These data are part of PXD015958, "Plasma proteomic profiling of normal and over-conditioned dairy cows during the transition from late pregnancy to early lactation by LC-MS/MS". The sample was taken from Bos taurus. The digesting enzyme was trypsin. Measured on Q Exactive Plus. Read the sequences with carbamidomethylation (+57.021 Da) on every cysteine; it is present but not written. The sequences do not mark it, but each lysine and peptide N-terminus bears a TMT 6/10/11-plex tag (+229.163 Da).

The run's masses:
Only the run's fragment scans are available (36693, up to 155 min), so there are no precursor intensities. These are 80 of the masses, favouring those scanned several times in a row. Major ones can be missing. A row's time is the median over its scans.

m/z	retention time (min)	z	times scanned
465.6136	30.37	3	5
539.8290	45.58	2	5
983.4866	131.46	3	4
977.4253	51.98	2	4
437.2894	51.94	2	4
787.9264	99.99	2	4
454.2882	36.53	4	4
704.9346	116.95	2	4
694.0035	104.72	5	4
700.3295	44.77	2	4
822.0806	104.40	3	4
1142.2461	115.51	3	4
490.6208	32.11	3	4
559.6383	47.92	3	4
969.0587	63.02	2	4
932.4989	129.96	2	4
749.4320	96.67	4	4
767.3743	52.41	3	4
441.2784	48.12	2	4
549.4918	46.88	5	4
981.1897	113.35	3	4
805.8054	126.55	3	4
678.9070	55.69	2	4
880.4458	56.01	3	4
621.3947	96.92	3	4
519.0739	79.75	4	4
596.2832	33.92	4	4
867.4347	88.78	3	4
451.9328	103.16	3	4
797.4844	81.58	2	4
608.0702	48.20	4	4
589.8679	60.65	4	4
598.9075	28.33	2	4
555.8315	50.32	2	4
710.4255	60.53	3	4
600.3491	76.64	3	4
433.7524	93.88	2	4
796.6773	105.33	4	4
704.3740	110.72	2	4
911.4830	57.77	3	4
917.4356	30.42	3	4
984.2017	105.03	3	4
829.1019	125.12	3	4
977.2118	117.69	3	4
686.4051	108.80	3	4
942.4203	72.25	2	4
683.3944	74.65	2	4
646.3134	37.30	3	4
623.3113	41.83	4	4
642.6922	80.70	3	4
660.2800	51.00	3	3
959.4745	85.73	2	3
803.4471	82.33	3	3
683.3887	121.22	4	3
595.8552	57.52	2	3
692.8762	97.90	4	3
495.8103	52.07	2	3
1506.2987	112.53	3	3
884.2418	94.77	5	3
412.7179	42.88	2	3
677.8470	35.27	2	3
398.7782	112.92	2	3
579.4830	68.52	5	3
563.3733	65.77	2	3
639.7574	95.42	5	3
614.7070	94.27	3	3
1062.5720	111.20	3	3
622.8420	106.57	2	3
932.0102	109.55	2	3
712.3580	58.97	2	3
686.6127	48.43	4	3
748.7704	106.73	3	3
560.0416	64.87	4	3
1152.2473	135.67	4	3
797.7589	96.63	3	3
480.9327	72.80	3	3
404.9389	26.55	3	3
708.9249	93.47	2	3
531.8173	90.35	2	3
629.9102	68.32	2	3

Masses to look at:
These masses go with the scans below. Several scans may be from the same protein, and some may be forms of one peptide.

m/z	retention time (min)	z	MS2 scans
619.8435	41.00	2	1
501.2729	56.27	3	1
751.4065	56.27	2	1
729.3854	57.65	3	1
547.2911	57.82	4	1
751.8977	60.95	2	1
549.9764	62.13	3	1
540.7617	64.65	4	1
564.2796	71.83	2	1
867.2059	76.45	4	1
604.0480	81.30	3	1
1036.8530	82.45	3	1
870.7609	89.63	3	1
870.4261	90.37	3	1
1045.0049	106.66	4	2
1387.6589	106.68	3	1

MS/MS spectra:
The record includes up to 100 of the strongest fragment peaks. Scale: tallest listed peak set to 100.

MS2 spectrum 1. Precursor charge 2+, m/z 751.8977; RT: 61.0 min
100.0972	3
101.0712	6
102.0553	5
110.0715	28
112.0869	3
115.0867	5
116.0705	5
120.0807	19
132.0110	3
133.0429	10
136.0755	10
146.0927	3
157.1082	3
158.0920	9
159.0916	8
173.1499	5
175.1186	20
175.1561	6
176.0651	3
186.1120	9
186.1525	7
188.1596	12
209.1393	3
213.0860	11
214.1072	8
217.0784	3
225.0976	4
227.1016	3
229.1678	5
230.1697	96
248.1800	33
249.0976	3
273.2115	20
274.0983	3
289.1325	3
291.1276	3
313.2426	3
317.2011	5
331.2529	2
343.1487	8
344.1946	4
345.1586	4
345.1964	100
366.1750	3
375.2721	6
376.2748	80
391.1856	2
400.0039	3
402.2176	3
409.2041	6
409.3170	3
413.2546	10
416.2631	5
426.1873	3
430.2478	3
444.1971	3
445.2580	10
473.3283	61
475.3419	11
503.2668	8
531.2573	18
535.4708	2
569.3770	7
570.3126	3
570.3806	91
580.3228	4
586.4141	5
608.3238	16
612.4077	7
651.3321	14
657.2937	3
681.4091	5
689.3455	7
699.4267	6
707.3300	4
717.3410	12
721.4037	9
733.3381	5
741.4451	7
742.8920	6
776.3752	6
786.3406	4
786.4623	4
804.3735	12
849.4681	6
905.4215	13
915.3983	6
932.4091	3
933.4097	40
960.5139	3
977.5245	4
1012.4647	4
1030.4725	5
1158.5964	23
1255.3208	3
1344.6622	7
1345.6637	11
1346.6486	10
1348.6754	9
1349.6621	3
Call: N[+0.9840]GEWSEPPK 0.99
Ions assigned:
376.2748: y1
473.3283: y2
570.3806: y3
699.4267: y4
786.4623: y5
1158.5964: y8
345.1964: b1
402.2176: b2
531.2573: b3
717.3410: b4
804.3735: b5
933.4097: b6
1030.4725: b7
681.4091: y4-H2O
915.3983: b6-H2O
1012.4647: b7-H2O
317.2011: a1
503.2668: a3
689.3455: a4
776.3752: a5
905.4215: a6
742.8920: precursor-H2O(2+)
227.1016: internal-EP
102.0553: imm E
159.0916: imm W
230.1697: tag ion

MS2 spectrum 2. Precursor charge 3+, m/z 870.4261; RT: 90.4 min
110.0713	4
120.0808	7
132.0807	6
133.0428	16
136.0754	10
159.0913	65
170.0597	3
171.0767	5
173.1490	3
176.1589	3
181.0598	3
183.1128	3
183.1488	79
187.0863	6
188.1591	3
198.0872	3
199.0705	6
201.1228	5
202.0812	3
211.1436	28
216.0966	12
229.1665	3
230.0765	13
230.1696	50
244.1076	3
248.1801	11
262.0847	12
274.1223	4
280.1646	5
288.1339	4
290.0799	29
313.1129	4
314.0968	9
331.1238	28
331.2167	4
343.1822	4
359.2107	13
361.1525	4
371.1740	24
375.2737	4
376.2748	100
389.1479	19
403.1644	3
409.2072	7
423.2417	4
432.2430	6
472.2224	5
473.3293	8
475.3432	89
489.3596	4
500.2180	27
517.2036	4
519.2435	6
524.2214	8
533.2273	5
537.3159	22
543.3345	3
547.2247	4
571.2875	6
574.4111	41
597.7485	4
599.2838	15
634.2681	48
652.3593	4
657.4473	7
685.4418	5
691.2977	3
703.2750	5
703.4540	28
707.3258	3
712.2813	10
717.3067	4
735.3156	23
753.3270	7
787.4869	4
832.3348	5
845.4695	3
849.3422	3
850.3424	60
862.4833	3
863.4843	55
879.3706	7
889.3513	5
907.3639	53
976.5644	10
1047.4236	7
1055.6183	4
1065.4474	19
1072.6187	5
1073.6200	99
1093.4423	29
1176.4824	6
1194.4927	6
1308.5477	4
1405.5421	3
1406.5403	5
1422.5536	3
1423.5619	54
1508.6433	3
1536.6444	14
Call: ECDTN[+0.9840]GWTNDIPICEVVK 0.99
Ions assigned:
376.2748: y1
475.3432: y2
574.4111: y3
703.4540: y4
863.4843: y5
432.2430: y5(2+)
976.5644: y6
1073.6200: y7
537.3159: y7(2+)
359.2107: b1
519.2435: b2
634.2681: b3
735.3156: b4
850.3424: b5
907.3639: b6
1093.4423: b7
1194.4927: b8
1423.5619: b10
1536.6444: b11
685.4418: y4-H2O
845.4695: y5-H2O
423.2417: y5-H2O(2+)
1055.6183: y7-H2O
717.3067: b4-H2O
832.3348: b5-H2O
889.3513: b6-H2O
1176.4824: b8-H2O
1405.5421: b10-H2O
1406.5403: b10-NH3
331.2167: a1
707.3258: a4
879.3706: a6
1065.4474: a7
1508.6433: a11
183.1488: internal-IP-CO
198.0872: internal-TN-H2O
202.0812: internal-ND-CO
211.1436: internal-IP
216.0966: internal-TN
230.0765: internal-ND
244.1076: internal-GW
262.0847: internal-CE-CO
274.1223: internal-IC
288.1339: internal-WT
290.0799: internal-CE
313.1129: internal-TND-H2O
331.1238: internal-TND
371.1740: internal-PIC
389.1479: internal-CEV
403.1644: internal-ICE
500.2180: internal-PICE
517.2036: internal-WTND
599.2838: internal-PICEV
133.0428: imm C(cam)
159.0913: imm W
230.1696: tag ion

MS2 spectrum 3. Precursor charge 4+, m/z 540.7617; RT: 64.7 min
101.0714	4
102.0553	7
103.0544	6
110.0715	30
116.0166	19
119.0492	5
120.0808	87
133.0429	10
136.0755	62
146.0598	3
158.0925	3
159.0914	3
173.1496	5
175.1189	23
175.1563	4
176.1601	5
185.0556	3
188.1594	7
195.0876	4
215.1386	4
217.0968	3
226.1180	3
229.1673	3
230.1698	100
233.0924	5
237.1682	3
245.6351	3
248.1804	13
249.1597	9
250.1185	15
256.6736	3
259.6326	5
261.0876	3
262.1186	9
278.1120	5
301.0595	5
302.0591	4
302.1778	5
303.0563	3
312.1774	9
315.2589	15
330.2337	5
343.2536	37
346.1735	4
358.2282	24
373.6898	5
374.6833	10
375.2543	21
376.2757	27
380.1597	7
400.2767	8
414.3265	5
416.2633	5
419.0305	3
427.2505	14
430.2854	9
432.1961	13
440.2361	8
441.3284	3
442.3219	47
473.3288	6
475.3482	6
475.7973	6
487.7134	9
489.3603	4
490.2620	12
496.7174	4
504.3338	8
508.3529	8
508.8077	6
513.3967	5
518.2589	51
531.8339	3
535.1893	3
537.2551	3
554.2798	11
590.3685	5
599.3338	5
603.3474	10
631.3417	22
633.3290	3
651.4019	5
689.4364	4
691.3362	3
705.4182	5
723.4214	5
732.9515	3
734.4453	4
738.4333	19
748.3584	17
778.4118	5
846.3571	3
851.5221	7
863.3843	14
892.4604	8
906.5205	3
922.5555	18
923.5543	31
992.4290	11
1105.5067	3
Call: QCIFNYLEN[+0.9840]GHNQHR 0.99
Ions assigned:
175.1189: y1
312.1774: y2
440.2361: y3
554.2798: y4
691.3362: y5
346.1735: y5(2+)
748.3584: y6
374.6833: y6(2+)
863.3843: y7
432.1961: y7(2+)
992.4290: y8
496.7174: y8(2+)
1105.5067: y9
358.2282: b1
518.2589: b2
631.3417: b3
778.4118: b4
892.4604: b5
158.0925: y1-NH3
537.2551: y4-NH3
846.3571: y7-NH3
487.7134: y8-H2O(2+)
330.2337: a1
490.2620: a2
603.3474: a3
195.0876: internal-GH
250.1185: internal-NY-CO
262.1186: internal-FN
278.1120: internal-NY
101.0714: imm Q
102.0553: imm E
110.0715: imm H
120.0808: imm F
133.0429: imm C(cam)
136.0755: imm Y
230.1698: tag ion

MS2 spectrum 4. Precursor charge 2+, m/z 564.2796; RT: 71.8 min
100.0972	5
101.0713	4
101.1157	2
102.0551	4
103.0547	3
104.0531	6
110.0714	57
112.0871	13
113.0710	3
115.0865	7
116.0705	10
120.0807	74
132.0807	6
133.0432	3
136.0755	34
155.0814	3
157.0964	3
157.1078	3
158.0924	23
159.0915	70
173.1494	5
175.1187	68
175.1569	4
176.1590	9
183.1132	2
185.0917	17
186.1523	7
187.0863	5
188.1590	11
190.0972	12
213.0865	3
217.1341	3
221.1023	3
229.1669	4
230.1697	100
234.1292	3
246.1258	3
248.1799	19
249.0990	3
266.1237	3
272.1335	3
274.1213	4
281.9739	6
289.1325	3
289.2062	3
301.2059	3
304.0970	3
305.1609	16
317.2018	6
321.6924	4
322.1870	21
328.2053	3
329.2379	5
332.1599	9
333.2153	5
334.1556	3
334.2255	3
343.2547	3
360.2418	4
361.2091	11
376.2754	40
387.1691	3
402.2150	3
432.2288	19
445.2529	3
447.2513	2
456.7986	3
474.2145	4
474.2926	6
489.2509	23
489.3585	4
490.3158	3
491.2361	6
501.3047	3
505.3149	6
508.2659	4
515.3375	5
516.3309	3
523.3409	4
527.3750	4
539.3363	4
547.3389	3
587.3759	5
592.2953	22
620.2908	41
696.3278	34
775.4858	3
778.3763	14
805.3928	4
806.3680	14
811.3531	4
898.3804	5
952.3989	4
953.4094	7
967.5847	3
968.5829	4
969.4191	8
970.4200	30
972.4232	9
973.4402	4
Call: SDGMWFR 0.99
Ions assigned:
175.1187: y1
322.1870: y2
508.2659: y3
696.3278: y5
811.3531: y6
317.2018: b1
432.2288: b2
489.2509: b3
620.2908: b4
806.3680: b5
157.1078: y1-H2O
158.0924: y1-NH3
305.1609: y2-NH3
491.2361: y3-NH3
289.2062: a1
592.2953: a4
778.3763: a5
304.0970: internal-DGM
104.0531: imm M
112.0871: imm R-NH3
120.0807: imm F
159.0915: imm W
230.1697: tag ion

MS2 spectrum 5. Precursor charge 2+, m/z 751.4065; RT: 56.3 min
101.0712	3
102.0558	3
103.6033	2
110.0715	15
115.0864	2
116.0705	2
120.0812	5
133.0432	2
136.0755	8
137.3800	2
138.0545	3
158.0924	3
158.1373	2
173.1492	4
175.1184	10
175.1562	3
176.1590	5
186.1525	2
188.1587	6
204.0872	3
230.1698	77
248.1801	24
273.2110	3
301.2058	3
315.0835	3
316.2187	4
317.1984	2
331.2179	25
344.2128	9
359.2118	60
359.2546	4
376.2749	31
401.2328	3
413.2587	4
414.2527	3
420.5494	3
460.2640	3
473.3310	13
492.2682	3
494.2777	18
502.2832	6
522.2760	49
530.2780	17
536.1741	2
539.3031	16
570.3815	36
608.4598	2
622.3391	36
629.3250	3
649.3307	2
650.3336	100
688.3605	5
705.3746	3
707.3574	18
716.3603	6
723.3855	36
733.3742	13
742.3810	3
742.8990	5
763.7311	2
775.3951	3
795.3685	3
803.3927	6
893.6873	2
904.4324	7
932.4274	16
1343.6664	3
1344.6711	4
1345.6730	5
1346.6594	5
Against scan 1, this peptide measures about 0.98 Da lighter. Recurring here: scan 1's y1, y2 and y3. Shifted by that mass: that scan's b1 to 344.2128, b2 to 401.2328, b3 to 530.2780, b4 to 716.3603, b5 to 803.3927.
Call: NGEWSEPPK 0.99
Ions assigned:
376.2749: y1
473.3310: y2
570.3815: y3
344.2128: b1
401.2328: b2
530.2780: b3
716.3603: b4
803.3927: b5
932.4274: b6
359.2546: y1-NH3
316.2187: a1
502.2832: a3
688.3605: a4
775.3951: a5
904.4324: a6
742.8990: precursor-NH3(2+)
102.0558: imm E
230.1698: tag ion

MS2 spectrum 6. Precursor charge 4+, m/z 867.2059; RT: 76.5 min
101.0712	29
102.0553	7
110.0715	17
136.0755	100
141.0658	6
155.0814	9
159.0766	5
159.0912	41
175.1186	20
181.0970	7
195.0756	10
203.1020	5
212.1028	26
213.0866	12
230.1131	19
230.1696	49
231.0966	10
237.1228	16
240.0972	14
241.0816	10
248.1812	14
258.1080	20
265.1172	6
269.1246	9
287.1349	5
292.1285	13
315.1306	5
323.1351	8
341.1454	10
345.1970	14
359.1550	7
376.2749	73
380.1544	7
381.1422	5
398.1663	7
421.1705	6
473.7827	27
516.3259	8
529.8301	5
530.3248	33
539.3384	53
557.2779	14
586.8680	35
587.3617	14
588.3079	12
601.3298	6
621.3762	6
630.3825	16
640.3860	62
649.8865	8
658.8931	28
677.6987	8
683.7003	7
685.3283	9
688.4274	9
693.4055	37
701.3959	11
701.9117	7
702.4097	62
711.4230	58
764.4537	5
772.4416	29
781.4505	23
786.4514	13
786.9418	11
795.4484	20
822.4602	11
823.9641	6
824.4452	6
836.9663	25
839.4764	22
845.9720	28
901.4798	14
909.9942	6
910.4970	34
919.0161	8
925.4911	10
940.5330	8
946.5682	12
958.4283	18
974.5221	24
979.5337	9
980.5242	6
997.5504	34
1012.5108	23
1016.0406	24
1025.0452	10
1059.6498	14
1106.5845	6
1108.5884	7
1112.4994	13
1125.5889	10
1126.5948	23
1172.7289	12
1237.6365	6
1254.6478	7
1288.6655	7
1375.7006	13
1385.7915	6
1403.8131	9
Call: KETEILSGSWTEQTYQEGTQATYK 0.99
Ions assigned:
376.2749: y1
539.3384: y2
640.3860: y3
711.4230: y4
839.4764: y5
940.5330: y6
997.5504: y7
1126.5948: y8
1254.6478: y9
946.5682: b4
473.7827: b4(2+)
1059.6498: b5
530.3248: b5(2+)
1172.7289: b6
586.8680: b6(2+)
630.3825: b7(2+)
658.8931: b8(2+)
1403.8131: b9
702.4097: b9(2+)
795.4484: b10(2+)
845.9720: b11(2+)
910.4970: b12(2+)
974.5221: b13(2+)
1025.0452: b14(2+)
1106.5845: b15(2+)
693.4055: y4-H2O
822.4602: y5-NH3
979.5337: y7-H2O
980.5242: y7-NH3
1108.5884: y8-H2O
1237.6365: y9-NH3
621.3762: b7-H2O(2+)
649.8865: b8-H2O(2+)
1385.7915: b9-H2O
786.4514: b10-H2O(2+)
786.9418: b10-NH3(2+)
836.9663: b11-H2O(2+)
901.4798: b12-H2O(2+)
1016.0406: b14-H2O(2+)
141.0658: internal-GT-H2O
159.0766: internal-GT
203.1020: internal-ET-CO
212.1028: internal-QT-H2O
213.0866: internal-ET-H2O
230.1131: internal-QT
231.0966: internal-ET
237.1228: internal-TY-CO
240.0972: internal-EQ-H2O
258.1080: internal-EQ
265.1172: internal-TY
269.1246: internal-GTQ-H2O
287.1349: internal-GTQ
292.1285: internal-YQ
315.1306: internal-QEG
341.1454: internal-TEQ-H2O
359.1550: internal-TEQ
421.1705: internal-YQE
101.0712: imm Q
102.0553: imm E
136.0755: imm Y
159.0912: imm W
230.1696: tag ion

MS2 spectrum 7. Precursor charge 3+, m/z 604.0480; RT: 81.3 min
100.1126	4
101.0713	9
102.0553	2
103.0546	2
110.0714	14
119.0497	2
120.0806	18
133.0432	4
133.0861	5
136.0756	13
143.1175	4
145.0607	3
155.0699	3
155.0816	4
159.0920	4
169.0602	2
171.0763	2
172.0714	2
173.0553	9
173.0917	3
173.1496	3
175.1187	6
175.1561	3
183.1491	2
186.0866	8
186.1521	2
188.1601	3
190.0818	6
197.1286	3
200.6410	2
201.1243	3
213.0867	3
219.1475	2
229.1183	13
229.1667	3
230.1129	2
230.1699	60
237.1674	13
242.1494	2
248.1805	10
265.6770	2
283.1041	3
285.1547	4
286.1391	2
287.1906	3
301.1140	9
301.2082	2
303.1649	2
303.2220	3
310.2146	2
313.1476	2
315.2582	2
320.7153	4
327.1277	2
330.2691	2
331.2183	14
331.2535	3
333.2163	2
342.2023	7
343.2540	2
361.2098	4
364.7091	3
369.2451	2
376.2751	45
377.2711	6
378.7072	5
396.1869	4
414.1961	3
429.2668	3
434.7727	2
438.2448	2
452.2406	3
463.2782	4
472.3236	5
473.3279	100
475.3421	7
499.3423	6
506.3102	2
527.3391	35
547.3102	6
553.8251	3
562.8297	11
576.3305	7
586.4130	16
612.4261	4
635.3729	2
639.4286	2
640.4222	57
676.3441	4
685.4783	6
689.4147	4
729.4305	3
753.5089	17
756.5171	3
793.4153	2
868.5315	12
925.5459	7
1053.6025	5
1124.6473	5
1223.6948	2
Call: TPVILN[+0.9840]GQAVLPK as its M+1 isotope 0.90
Ions assigned:
376.2751: y1
473.3279: y2
237.1674: y2(2+)
586.4130: y3
685.4783: y4
756.5171: y5
331.2183: b1
527.3391: b3
640.4222: b4
753.5089: b5
868.5315: b6
925.5459: b7
1053.6025: b8
1124.6473: b9
303.2220: a1
499.3423: a3
612.4261: a4
145.0607: internal-N[+0.9840]G-CO
173.0553: internal-N[+0.9840]G
186.0866: internal-GQ
197.1286: internal-PV
201.1243: internal-LN[+0.9840]-CO
229.1183: internal-LN[+0.9840]
286.1391: internal-LN[+0.9840]G
301.1140: internal-N[+0.9840]GQ
310.2146: internal-PVI
342.2023: internal-ILN[+0.9840]
414.1961: internal-LN[+0.9840]GQ
101.0713: imm Q
230.1699: tag ion

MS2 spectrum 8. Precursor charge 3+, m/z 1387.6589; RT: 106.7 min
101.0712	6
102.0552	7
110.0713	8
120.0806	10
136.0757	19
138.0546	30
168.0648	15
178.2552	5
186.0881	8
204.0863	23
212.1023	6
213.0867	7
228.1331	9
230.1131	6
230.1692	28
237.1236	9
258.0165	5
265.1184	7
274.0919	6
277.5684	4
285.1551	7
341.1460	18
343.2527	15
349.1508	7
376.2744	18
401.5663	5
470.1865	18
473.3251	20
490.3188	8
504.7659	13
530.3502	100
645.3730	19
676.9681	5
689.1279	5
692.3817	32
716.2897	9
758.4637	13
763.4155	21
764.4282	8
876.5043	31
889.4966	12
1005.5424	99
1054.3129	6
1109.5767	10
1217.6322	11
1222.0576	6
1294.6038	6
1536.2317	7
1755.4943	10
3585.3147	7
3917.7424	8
Call: IFSDALEPDQEYTYGQVVQFECN[+0.9840]SGYMLDGPK as its M+1 isotope 0.30; IFSDALEPDQEYTYGQVVQFECNSGYMLDGPK as its M+2 isotope 0.20; IFSDALEPDQEYTYGQVVQ[+0.9840]FECNSGYMLDGPK as its M+1 isotope 0.10; IFSDALEPDQEYTYGQ[+0.9840]VVQFECNSGYMLDGPK as its M+1 isotope 0.10; none of these 0.30
A deamidated peptide is hard to tell from a heavier isotope of the unmodified one.
Ions assigned (top candidate):
376.2744: y1
473.3251: y2
530.3502: y3
645.3730: y4
758.4637: y5
889.4966: y6
1109.5767: y8
343.2527: b1
490.3188: b2
692.3817: b4
763.4155: b5
876.5043: b6
1005.5424: b7
1217.6322: b9
1294.6038: y10-NH3
186.0881: internal-GQ
213.0867: internal-PD
228.1331: internal-QV
237.1236: internal-YT-CO
265.1184: internal-YT
285.1551: internal-GQV
341.1460: internal-PDQ
349.1508: internal-YGQ
470.1865: internal-EPDQ
101.0712: imm Q
102.0552: imm E
120.0806: imm F
136.0757: imm Y
230.1692: tag ion

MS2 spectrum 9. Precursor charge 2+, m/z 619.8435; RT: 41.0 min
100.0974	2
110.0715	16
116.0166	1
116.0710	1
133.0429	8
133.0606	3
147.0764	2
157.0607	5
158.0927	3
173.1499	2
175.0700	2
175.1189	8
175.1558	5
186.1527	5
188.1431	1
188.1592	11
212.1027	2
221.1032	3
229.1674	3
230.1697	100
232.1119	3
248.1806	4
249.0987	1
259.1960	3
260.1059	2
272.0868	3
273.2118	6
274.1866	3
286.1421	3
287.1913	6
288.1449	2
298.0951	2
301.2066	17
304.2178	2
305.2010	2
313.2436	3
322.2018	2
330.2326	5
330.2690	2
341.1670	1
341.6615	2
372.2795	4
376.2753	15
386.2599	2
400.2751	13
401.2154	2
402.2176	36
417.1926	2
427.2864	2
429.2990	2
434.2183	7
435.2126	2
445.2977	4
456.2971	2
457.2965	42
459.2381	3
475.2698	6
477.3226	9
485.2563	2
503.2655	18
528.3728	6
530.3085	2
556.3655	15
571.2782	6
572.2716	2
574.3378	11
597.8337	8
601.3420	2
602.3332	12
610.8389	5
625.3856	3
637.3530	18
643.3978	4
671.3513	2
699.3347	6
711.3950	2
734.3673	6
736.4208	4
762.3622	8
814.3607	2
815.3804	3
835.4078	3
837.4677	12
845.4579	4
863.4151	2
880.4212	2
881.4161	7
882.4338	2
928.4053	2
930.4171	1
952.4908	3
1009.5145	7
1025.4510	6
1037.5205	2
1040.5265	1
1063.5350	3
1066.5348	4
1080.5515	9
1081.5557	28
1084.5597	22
Call: GDTVCTK 0.99
Ions assigned:
376.2753: y1
477.3226: y2
637.3530: y3
736.4208: y4
837.4677: y5
952.4908: y6
287.1913: b1
402.2176: b2
503.2655: b3
602.3332: b4
762.3622: b5
863.4151: b6
485.2563: b3-H2O
259.1960: a1
475.2698: a3
574.3378: a4
734.3673: a5
610.8389: precursor-H2O(2+)
133.0429: imm C(cam)
230.1697: tag ion

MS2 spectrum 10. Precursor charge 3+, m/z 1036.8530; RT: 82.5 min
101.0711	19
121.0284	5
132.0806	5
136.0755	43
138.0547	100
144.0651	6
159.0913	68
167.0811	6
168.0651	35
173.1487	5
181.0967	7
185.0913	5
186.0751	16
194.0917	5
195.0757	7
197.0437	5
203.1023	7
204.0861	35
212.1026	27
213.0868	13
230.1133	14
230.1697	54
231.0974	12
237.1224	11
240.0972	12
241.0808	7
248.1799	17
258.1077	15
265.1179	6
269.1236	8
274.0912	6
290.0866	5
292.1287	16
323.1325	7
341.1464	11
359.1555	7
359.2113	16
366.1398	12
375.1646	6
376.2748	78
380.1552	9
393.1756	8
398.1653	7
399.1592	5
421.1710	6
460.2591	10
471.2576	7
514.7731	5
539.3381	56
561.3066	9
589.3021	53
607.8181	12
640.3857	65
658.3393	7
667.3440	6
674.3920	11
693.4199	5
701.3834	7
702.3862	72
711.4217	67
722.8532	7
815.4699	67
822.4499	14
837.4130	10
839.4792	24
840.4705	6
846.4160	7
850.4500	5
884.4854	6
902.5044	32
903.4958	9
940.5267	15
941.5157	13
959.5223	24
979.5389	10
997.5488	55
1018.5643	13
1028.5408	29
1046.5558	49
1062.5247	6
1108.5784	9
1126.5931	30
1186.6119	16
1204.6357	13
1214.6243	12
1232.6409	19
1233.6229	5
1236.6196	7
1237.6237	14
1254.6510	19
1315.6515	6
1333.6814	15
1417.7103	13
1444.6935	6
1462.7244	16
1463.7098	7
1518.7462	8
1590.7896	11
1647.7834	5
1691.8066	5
Relative to scan 6, the neutral mass is about 357.26 Da lighter. Shared peaks include that scan's y2, y3, y4, y5, y6, y7, y8 and y9. Moved by the same mass: that scan's b4 to 589.3021 (b3 here), b5 to 702.3862 (b4 here), b6 to 815.4699 (b5 here), b9 to 1046.5558 (b8 here).
Call: ETEILSGSWTEQTYQEGTQATYK 0.99
Ions assigned:
376.2748: y1
539.3381: y2
640.3857: y3
711.4217: y4
839.4792: y5
940.5267: y6
997.5488: y7
1126.5931: y8
1254.6510: y9
1417.7103: y10
359.2113: b1
460.2591: b2
589.3021: b3
702.3862: b4
815.4699: b5
902.5044: b6
959.5223: b7
1046.5558: b8
1232.6409: b9
1333.6814: b10
1462.7244: b11
1590.7896: b12
822.4499: y5-NH3
979.5389: y7-H2O
1108.5784: y8-H2O
1237.6237: y9-NH3
884.4854: b6-H2O
941.5157: b7-H2O
1028.5408: b8-H2O
1214.6243: b9-H2O
561.3066: a3
674.3920: a4
1018.5643: a8
1204.6357: a9
203.1023: internal-TE-CO
212.1026: internal-QT-H2O
213.0868: internal-TE-H2O
230.1133: internal-QT
231.0974: internal-TE
237.1224: internal-TY-CO
240.0972: internal-EQ-H2O
258.1077: internal-EQ
265.1179: internal-TY
292.1287: internal-YQ
341.1464: internal-TEQ-H2O
359.1555: internal-TEQ
375.1646: internal-SWT
393.1756: internal-QTY
421.1710: internal-YQE
101.0711: imm Q
136.0755: imm Y
159.0913: imm W
230.1697: tag ion

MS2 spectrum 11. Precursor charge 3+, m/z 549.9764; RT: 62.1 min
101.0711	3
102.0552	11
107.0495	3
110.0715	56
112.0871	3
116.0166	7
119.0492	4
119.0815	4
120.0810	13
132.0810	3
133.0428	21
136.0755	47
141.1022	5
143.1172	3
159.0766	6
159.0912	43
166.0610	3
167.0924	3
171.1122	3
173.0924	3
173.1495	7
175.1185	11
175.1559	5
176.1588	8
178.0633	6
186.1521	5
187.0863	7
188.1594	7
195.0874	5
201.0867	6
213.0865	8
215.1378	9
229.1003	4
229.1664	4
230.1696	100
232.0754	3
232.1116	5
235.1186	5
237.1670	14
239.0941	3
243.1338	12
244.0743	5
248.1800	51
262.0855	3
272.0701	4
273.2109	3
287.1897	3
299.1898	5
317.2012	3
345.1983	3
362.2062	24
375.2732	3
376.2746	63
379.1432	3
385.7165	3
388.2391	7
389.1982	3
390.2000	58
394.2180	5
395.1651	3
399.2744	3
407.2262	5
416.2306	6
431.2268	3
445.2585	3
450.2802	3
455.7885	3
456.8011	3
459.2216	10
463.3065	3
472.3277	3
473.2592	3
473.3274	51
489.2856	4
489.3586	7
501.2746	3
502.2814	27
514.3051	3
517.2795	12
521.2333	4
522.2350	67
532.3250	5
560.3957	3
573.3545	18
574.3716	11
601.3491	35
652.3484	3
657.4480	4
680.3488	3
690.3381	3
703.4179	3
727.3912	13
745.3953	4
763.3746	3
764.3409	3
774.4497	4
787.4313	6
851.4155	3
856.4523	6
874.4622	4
Call: SAGGVWSAETPK 0.99
Ions assigned:
376.2746: y1
473.3274: y2
237.1670: y2(2+)
574.3716: y3
703.4179: y4
774.4497: y5
317.2012: b1
388.2391: b2
445.2585: b3
502.2814: b4
601.3491: b5
787.4313: b6
874.4622: b7
856.4523: b7-H2O
573.3545: a5
102.0552: imm E
159.0912: imm W
230.1696: tag ion

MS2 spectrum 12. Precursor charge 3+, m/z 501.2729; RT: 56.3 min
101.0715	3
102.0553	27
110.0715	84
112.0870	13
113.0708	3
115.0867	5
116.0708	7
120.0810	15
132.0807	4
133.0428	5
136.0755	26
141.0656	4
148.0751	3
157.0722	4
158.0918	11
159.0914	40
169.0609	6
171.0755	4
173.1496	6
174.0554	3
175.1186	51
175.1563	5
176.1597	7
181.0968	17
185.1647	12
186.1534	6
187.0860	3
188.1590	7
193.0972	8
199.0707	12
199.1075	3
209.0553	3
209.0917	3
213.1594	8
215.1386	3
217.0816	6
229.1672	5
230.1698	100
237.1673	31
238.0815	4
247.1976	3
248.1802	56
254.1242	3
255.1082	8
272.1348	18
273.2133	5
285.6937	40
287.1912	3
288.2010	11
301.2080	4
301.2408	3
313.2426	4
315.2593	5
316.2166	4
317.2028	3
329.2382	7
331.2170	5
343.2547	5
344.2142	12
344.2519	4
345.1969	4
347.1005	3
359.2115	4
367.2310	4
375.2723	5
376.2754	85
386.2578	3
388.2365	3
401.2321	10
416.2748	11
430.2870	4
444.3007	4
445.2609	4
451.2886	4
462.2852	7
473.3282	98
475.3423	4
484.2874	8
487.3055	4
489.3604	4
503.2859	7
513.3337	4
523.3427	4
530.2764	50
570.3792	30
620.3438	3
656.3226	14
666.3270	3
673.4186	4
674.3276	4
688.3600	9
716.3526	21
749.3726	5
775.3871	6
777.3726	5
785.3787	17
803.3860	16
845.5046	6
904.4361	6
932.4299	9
Same neutral mass as scan 5, in a different charge state and at about the same time. The peaks in common include that scan's b2, b3, b4, b5, b6, y1, y2 and y3.
Call: NGEWSEPPK 0.99
Ions assigned:
376.2754: y1
473.3282: y2
237.1673: y2(2+)
570.3792: y3
285.6937: y3(2+)
344.2142: b1
401.2321: b2
530.2764: b3
716.3526: b4
803.3860: b5
932.4299: b6
785.3787: b5-H2O
316.2166: a1
688.3600: a4
775.3871: a5
904.4361: a6
102.0553: imm E
159.0914: imm W
230.1698: tag ion

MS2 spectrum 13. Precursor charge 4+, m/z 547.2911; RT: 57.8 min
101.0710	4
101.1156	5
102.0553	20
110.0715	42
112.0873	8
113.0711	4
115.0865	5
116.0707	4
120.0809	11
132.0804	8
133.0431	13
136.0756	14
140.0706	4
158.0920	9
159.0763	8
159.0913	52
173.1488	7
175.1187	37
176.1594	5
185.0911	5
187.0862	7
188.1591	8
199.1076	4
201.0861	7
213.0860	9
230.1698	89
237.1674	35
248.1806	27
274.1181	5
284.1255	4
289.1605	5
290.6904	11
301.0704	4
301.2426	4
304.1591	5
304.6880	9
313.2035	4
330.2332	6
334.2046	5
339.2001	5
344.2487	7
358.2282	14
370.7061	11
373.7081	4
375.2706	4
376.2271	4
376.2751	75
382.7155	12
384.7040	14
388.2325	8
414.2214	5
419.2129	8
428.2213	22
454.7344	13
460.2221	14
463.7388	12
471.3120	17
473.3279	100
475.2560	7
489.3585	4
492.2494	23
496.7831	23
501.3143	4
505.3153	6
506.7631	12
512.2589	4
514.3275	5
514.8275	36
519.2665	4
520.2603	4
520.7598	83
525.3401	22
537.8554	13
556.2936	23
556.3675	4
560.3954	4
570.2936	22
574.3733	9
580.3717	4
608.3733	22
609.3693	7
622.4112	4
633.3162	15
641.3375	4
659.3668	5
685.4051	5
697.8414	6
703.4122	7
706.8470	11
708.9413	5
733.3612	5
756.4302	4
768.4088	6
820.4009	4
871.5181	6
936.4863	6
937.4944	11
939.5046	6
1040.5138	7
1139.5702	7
Against scan 11, the neutral mass is about 538.23 Da heavier. Shared peaks include scan 11's y1, y2, y2(2+), y3 and y4. Shifted by that mass: that scan's b4 to 1040.5138 (b8 here).
Call: QIHCSAGGVWSAETPK 0.99
Ions assigned:
376.2751: y1
473.3279: y2
237.1674: y2(2+)
574.3733: y3
703.4122: y4
358.2282: b1
471.3120: b2
608.3733: b3
304.6880: b3(2+)
384.7040: b4(2+)
428.2213: b5(2+)
463.7388: b6(2+)
492.2494: b7(2+)
1040.5138: b8
520.7598: b8(2+)
570.2936: b9(2+)
706.8470: b11(2+)
556.3675: y3-H2O
685.4051: y4-H2O
419.2129: b5-H2O(2+)
454.7344: b6-H2O(2+)
697.8414: b11-H2O(2+)
733.3612: b12-H2O(2+)
330.2332: a1
580.3717: a3
159.0763: internal-SA
199.1076: internal-TP
201.0861: internal-AE
274.1181: internal-WS
101.0710: imm Q
102.0553: imm E
110.0715: imm H
133.0431: imm C(cam)
159.0913: imm W
230.1698: tag ion

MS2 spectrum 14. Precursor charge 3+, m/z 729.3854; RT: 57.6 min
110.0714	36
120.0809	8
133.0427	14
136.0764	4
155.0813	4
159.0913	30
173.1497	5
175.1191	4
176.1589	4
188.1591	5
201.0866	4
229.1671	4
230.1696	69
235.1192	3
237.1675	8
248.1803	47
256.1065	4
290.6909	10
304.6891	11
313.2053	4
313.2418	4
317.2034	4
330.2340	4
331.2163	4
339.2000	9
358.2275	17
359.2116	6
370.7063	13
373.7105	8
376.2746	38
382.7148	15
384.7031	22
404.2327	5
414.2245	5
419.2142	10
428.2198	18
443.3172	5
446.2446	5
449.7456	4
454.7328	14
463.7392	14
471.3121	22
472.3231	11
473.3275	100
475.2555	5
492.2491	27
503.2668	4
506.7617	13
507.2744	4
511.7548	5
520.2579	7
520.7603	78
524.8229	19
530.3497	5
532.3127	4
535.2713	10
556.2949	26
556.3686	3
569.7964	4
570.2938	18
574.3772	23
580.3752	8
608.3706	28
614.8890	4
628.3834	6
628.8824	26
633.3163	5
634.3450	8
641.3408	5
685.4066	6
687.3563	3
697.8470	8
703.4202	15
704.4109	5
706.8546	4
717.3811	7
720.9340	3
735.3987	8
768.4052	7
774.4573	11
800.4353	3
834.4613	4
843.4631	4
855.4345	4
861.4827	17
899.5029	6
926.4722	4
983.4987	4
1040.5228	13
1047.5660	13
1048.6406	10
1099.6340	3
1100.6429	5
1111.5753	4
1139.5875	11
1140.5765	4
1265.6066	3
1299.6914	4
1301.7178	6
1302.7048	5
Same neutral mass as scan 13, in a different charge state and at about the same time. Recurring here: scan 13's b8(2+), b9(2+), b11(2+), y1, y2, y2(2+), y3 and y4.
Call: QIHCSAGGVWSAETPK 0.99
Ions assigned:
376.2746: y1
473.3275: y2
237.1675: y2(2+)
574.3772: y3
703.4202: y4
774.4573: y5
861.4827: y6
1047.5660: y7
358.2275: b1
471.3121: b2
608.3706: b3
304.6891: b3(2+)
768.4052: b4
384.7031: b4(2+)
855.4345: b5
428.2198: b5(2+)
926.4722: b6
463.7392: b6(2+)
983.4987: b7
492.2491: b7(2+)
1040.5228: b8
520.7603: b8(2+)
1139.5875: b9
570.2938: b9(2+)
706.8546: b11(2+)
556.3686: y3-H2O
685.4066: y4-H2O
419.2142: b5-H2O(2+)
454.7328: b6-H2O(2+)
511.7548: b8-H2O(2+)
697.8470: b11-H2O(2+)
330.2340: a1
443.3172: a2
580.3752: a3
201.0866: internal-AE
110.0714: imm H
133.0427: imm C(cam)
159.0913: imm W
230.1696: tag ion

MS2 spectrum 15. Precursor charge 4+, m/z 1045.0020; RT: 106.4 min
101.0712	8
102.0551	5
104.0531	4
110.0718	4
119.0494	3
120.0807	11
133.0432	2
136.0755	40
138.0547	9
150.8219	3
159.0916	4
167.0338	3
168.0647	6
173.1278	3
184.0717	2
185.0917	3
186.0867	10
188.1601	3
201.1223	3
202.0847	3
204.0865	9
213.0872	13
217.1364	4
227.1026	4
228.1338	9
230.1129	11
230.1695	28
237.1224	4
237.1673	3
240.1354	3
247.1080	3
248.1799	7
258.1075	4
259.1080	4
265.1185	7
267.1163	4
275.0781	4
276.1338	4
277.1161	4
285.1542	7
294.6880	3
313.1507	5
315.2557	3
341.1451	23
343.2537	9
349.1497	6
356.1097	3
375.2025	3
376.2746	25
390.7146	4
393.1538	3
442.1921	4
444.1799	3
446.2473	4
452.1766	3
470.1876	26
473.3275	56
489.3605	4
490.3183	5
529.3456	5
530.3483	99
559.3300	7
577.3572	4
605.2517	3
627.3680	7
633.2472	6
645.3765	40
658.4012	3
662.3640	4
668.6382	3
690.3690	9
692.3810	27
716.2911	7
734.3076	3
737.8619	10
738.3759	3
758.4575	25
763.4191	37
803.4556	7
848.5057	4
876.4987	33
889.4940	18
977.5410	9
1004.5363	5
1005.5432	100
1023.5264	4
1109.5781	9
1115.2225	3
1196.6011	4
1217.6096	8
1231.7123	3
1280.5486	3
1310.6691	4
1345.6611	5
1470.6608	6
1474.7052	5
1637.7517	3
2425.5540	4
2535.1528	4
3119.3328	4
Call: IFSDALEP[+15.9949]DQEYTYGQVVQFECNSGYMLDGPK as its M+2 isotope 0.80; IFSDALEPDQEYTYGQVVQFECNSGYM[+15.9949]LDGPK as its M+2 isotope 0.15
The peaks do not settle the modification site.
Ions assigned (top candidate):
376.2746: y1
473.3275: y2
237.1673: y2(2+)
530.3483: y3
645.3765: y4
758.4575: y5
889.4940: y6
1109.5781: y8
1196.6011: y9
1310.6691: y10
343.2537: b1
490.3183: b2
577.3572: b3
692.3810: b4
763.4191: b5
876.4987: b6
1005.5432: b7
627.3680: y4-H2O
315.2557: a1
848.5057: a6
186.0867: internal-GQ
228.1338: internal-QV
230.1129: internal-QE-CO
237.1224: internal-YT-CO
247.1080: internal-YT-H2O
258.1075: internal-QE
259.1080: internal-FE-H2O
265.1185: internal-YT
275.0781: internal-CN
276.1338: internal-QF
277.1161: internal-FE
285.1542: internal-GQV
349.1497: internal-YGQ
375.2025: internal-VQF
101.0712: imm Q
102.0551: imm E
104.0531: imm M
120.0807: imm F
133.0432: imm C(cam)
136.0755: imm Y
230.1695: tag ion

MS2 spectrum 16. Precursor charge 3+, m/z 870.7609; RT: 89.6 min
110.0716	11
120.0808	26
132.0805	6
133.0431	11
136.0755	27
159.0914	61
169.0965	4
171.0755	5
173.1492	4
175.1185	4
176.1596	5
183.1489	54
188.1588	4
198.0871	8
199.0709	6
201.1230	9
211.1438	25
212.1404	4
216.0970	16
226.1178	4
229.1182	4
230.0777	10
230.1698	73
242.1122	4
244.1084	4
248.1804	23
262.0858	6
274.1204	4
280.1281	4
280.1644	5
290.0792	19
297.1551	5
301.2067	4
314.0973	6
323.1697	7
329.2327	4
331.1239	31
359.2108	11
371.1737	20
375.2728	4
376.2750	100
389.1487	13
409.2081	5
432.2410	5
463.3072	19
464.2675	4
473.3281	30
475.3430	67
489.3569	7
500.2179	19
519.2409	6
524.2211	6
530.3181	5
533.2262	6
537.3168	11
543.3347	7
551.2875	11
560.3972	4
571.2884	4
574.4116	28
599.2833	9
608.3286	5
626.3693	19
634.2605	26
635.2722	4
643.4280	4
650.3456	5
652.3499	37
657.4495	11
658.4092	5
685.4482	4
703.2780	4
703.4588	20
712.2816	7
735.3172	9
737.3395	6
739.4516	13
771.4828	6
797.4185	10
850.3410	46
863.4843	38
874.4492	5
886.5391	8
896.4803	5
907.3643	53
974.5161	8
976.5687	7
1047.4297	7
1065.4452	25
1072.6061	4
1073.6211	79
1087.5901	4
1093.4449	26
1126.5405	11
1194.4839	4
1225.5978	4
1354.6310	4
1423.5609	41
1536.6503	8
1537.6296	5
Call: ECDTN[+0.9840]GWTNDIPICEVVK as its M+1 isotope 0.90
Ions assigned:
376.2750: y1
475.3430: y2
574.4116: y3
703.4588: y4
863.4843: y5
432.2410: y5(2+)
976.5687: y6
1073.6211: y7
537.3168: y7(2+)
359.2108: b1
519.2409: b2
735.3172: b4
850.3410: b5
907.3643: b6
1093.4449: b7
1194.4839: b8
1423.5609: b10
1536.6503: b11
685.4482: y4-H2O
1065.4452: a7
183.1489: internal-IP-CO
198.0871: internal-TN-H2O
201.1230: internal-DI-CO
211.1438: internal-IP
216.0970: internal-TN
229.1182: internal-DI
230.0777: internal-ND
244.1084: internal-GW
262.0858: internal-CE-CO
274.1204: internal-IC
290.0792: internal-CE
331.1239: internal-TND
371.1737: internal-PIC
389.1487: internal-CEV
500.2179: internal-PICE
599.2833: internal-PICEV
133.0431: imm C(cam)
159.0914: imm W
230.1698: tag ion

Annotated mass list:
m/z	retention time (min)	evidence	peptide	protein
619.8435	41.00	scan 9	GDTVCTK	a variant or close relative of CFH
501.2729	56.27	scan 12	NGEWSEPPK	a variant or close relative of CFH
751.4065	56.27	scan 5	NGEWSEPPK	a variant or close relative of CFH
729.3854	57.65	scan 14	QIHCSAGGVWSAETPK	CFH
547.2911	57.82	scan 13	QIHCSAGGVWSAETPK	CFH
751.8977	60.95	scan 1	N[+0.9840]GEWSEPPK	a variant or close relative of CFH
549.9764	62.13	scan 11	SAGGVWSAETPK	CFH
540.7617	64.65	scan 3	QCIFNYLEN[+0.9840]GHNQHR	a variant or close relative of CFH
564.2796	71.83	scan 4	SDGMWFR	a variant or close relative of CFH
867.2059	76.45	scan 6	KETEILSGSWTEQTYQEGTQATYK	CFH
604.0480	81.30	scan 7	TPVILN[+0.9840]GQAVLPK as its M+1 isotope	CFH
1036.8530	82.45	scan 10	ETEILSGSWTEQTYQEGTQATYK	CFH
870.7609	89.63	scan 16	ECDTN[+0.9840]GWTNDIPICEVVK as its M+1 isotope	CFH
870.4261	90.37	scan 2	ECDTN[+0.9840]GWTNDIPICEVVK	CFH
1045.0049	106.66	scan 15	IFSDALEP[+15.9949]DQEYTYGQVVQFECNSGYMLDGPK as its M+2 isotope (site uncertain)	CFH
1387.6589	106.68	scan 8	IFSDALEPDQEYTYGQVVQFECN[+0.9840]SGYMLDGPK as its M+1 isotope (only a guess)	CFH, if the peptide is right

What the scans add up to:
- Scans 1, 2, 3, 4, 5, 6, 7, 9, 10, 11, 12, 13, 14, 15 and 16: 11 peptides of Complement factor H (CFH, Q28085) or of its close relatives. Scan 8 may belong here too.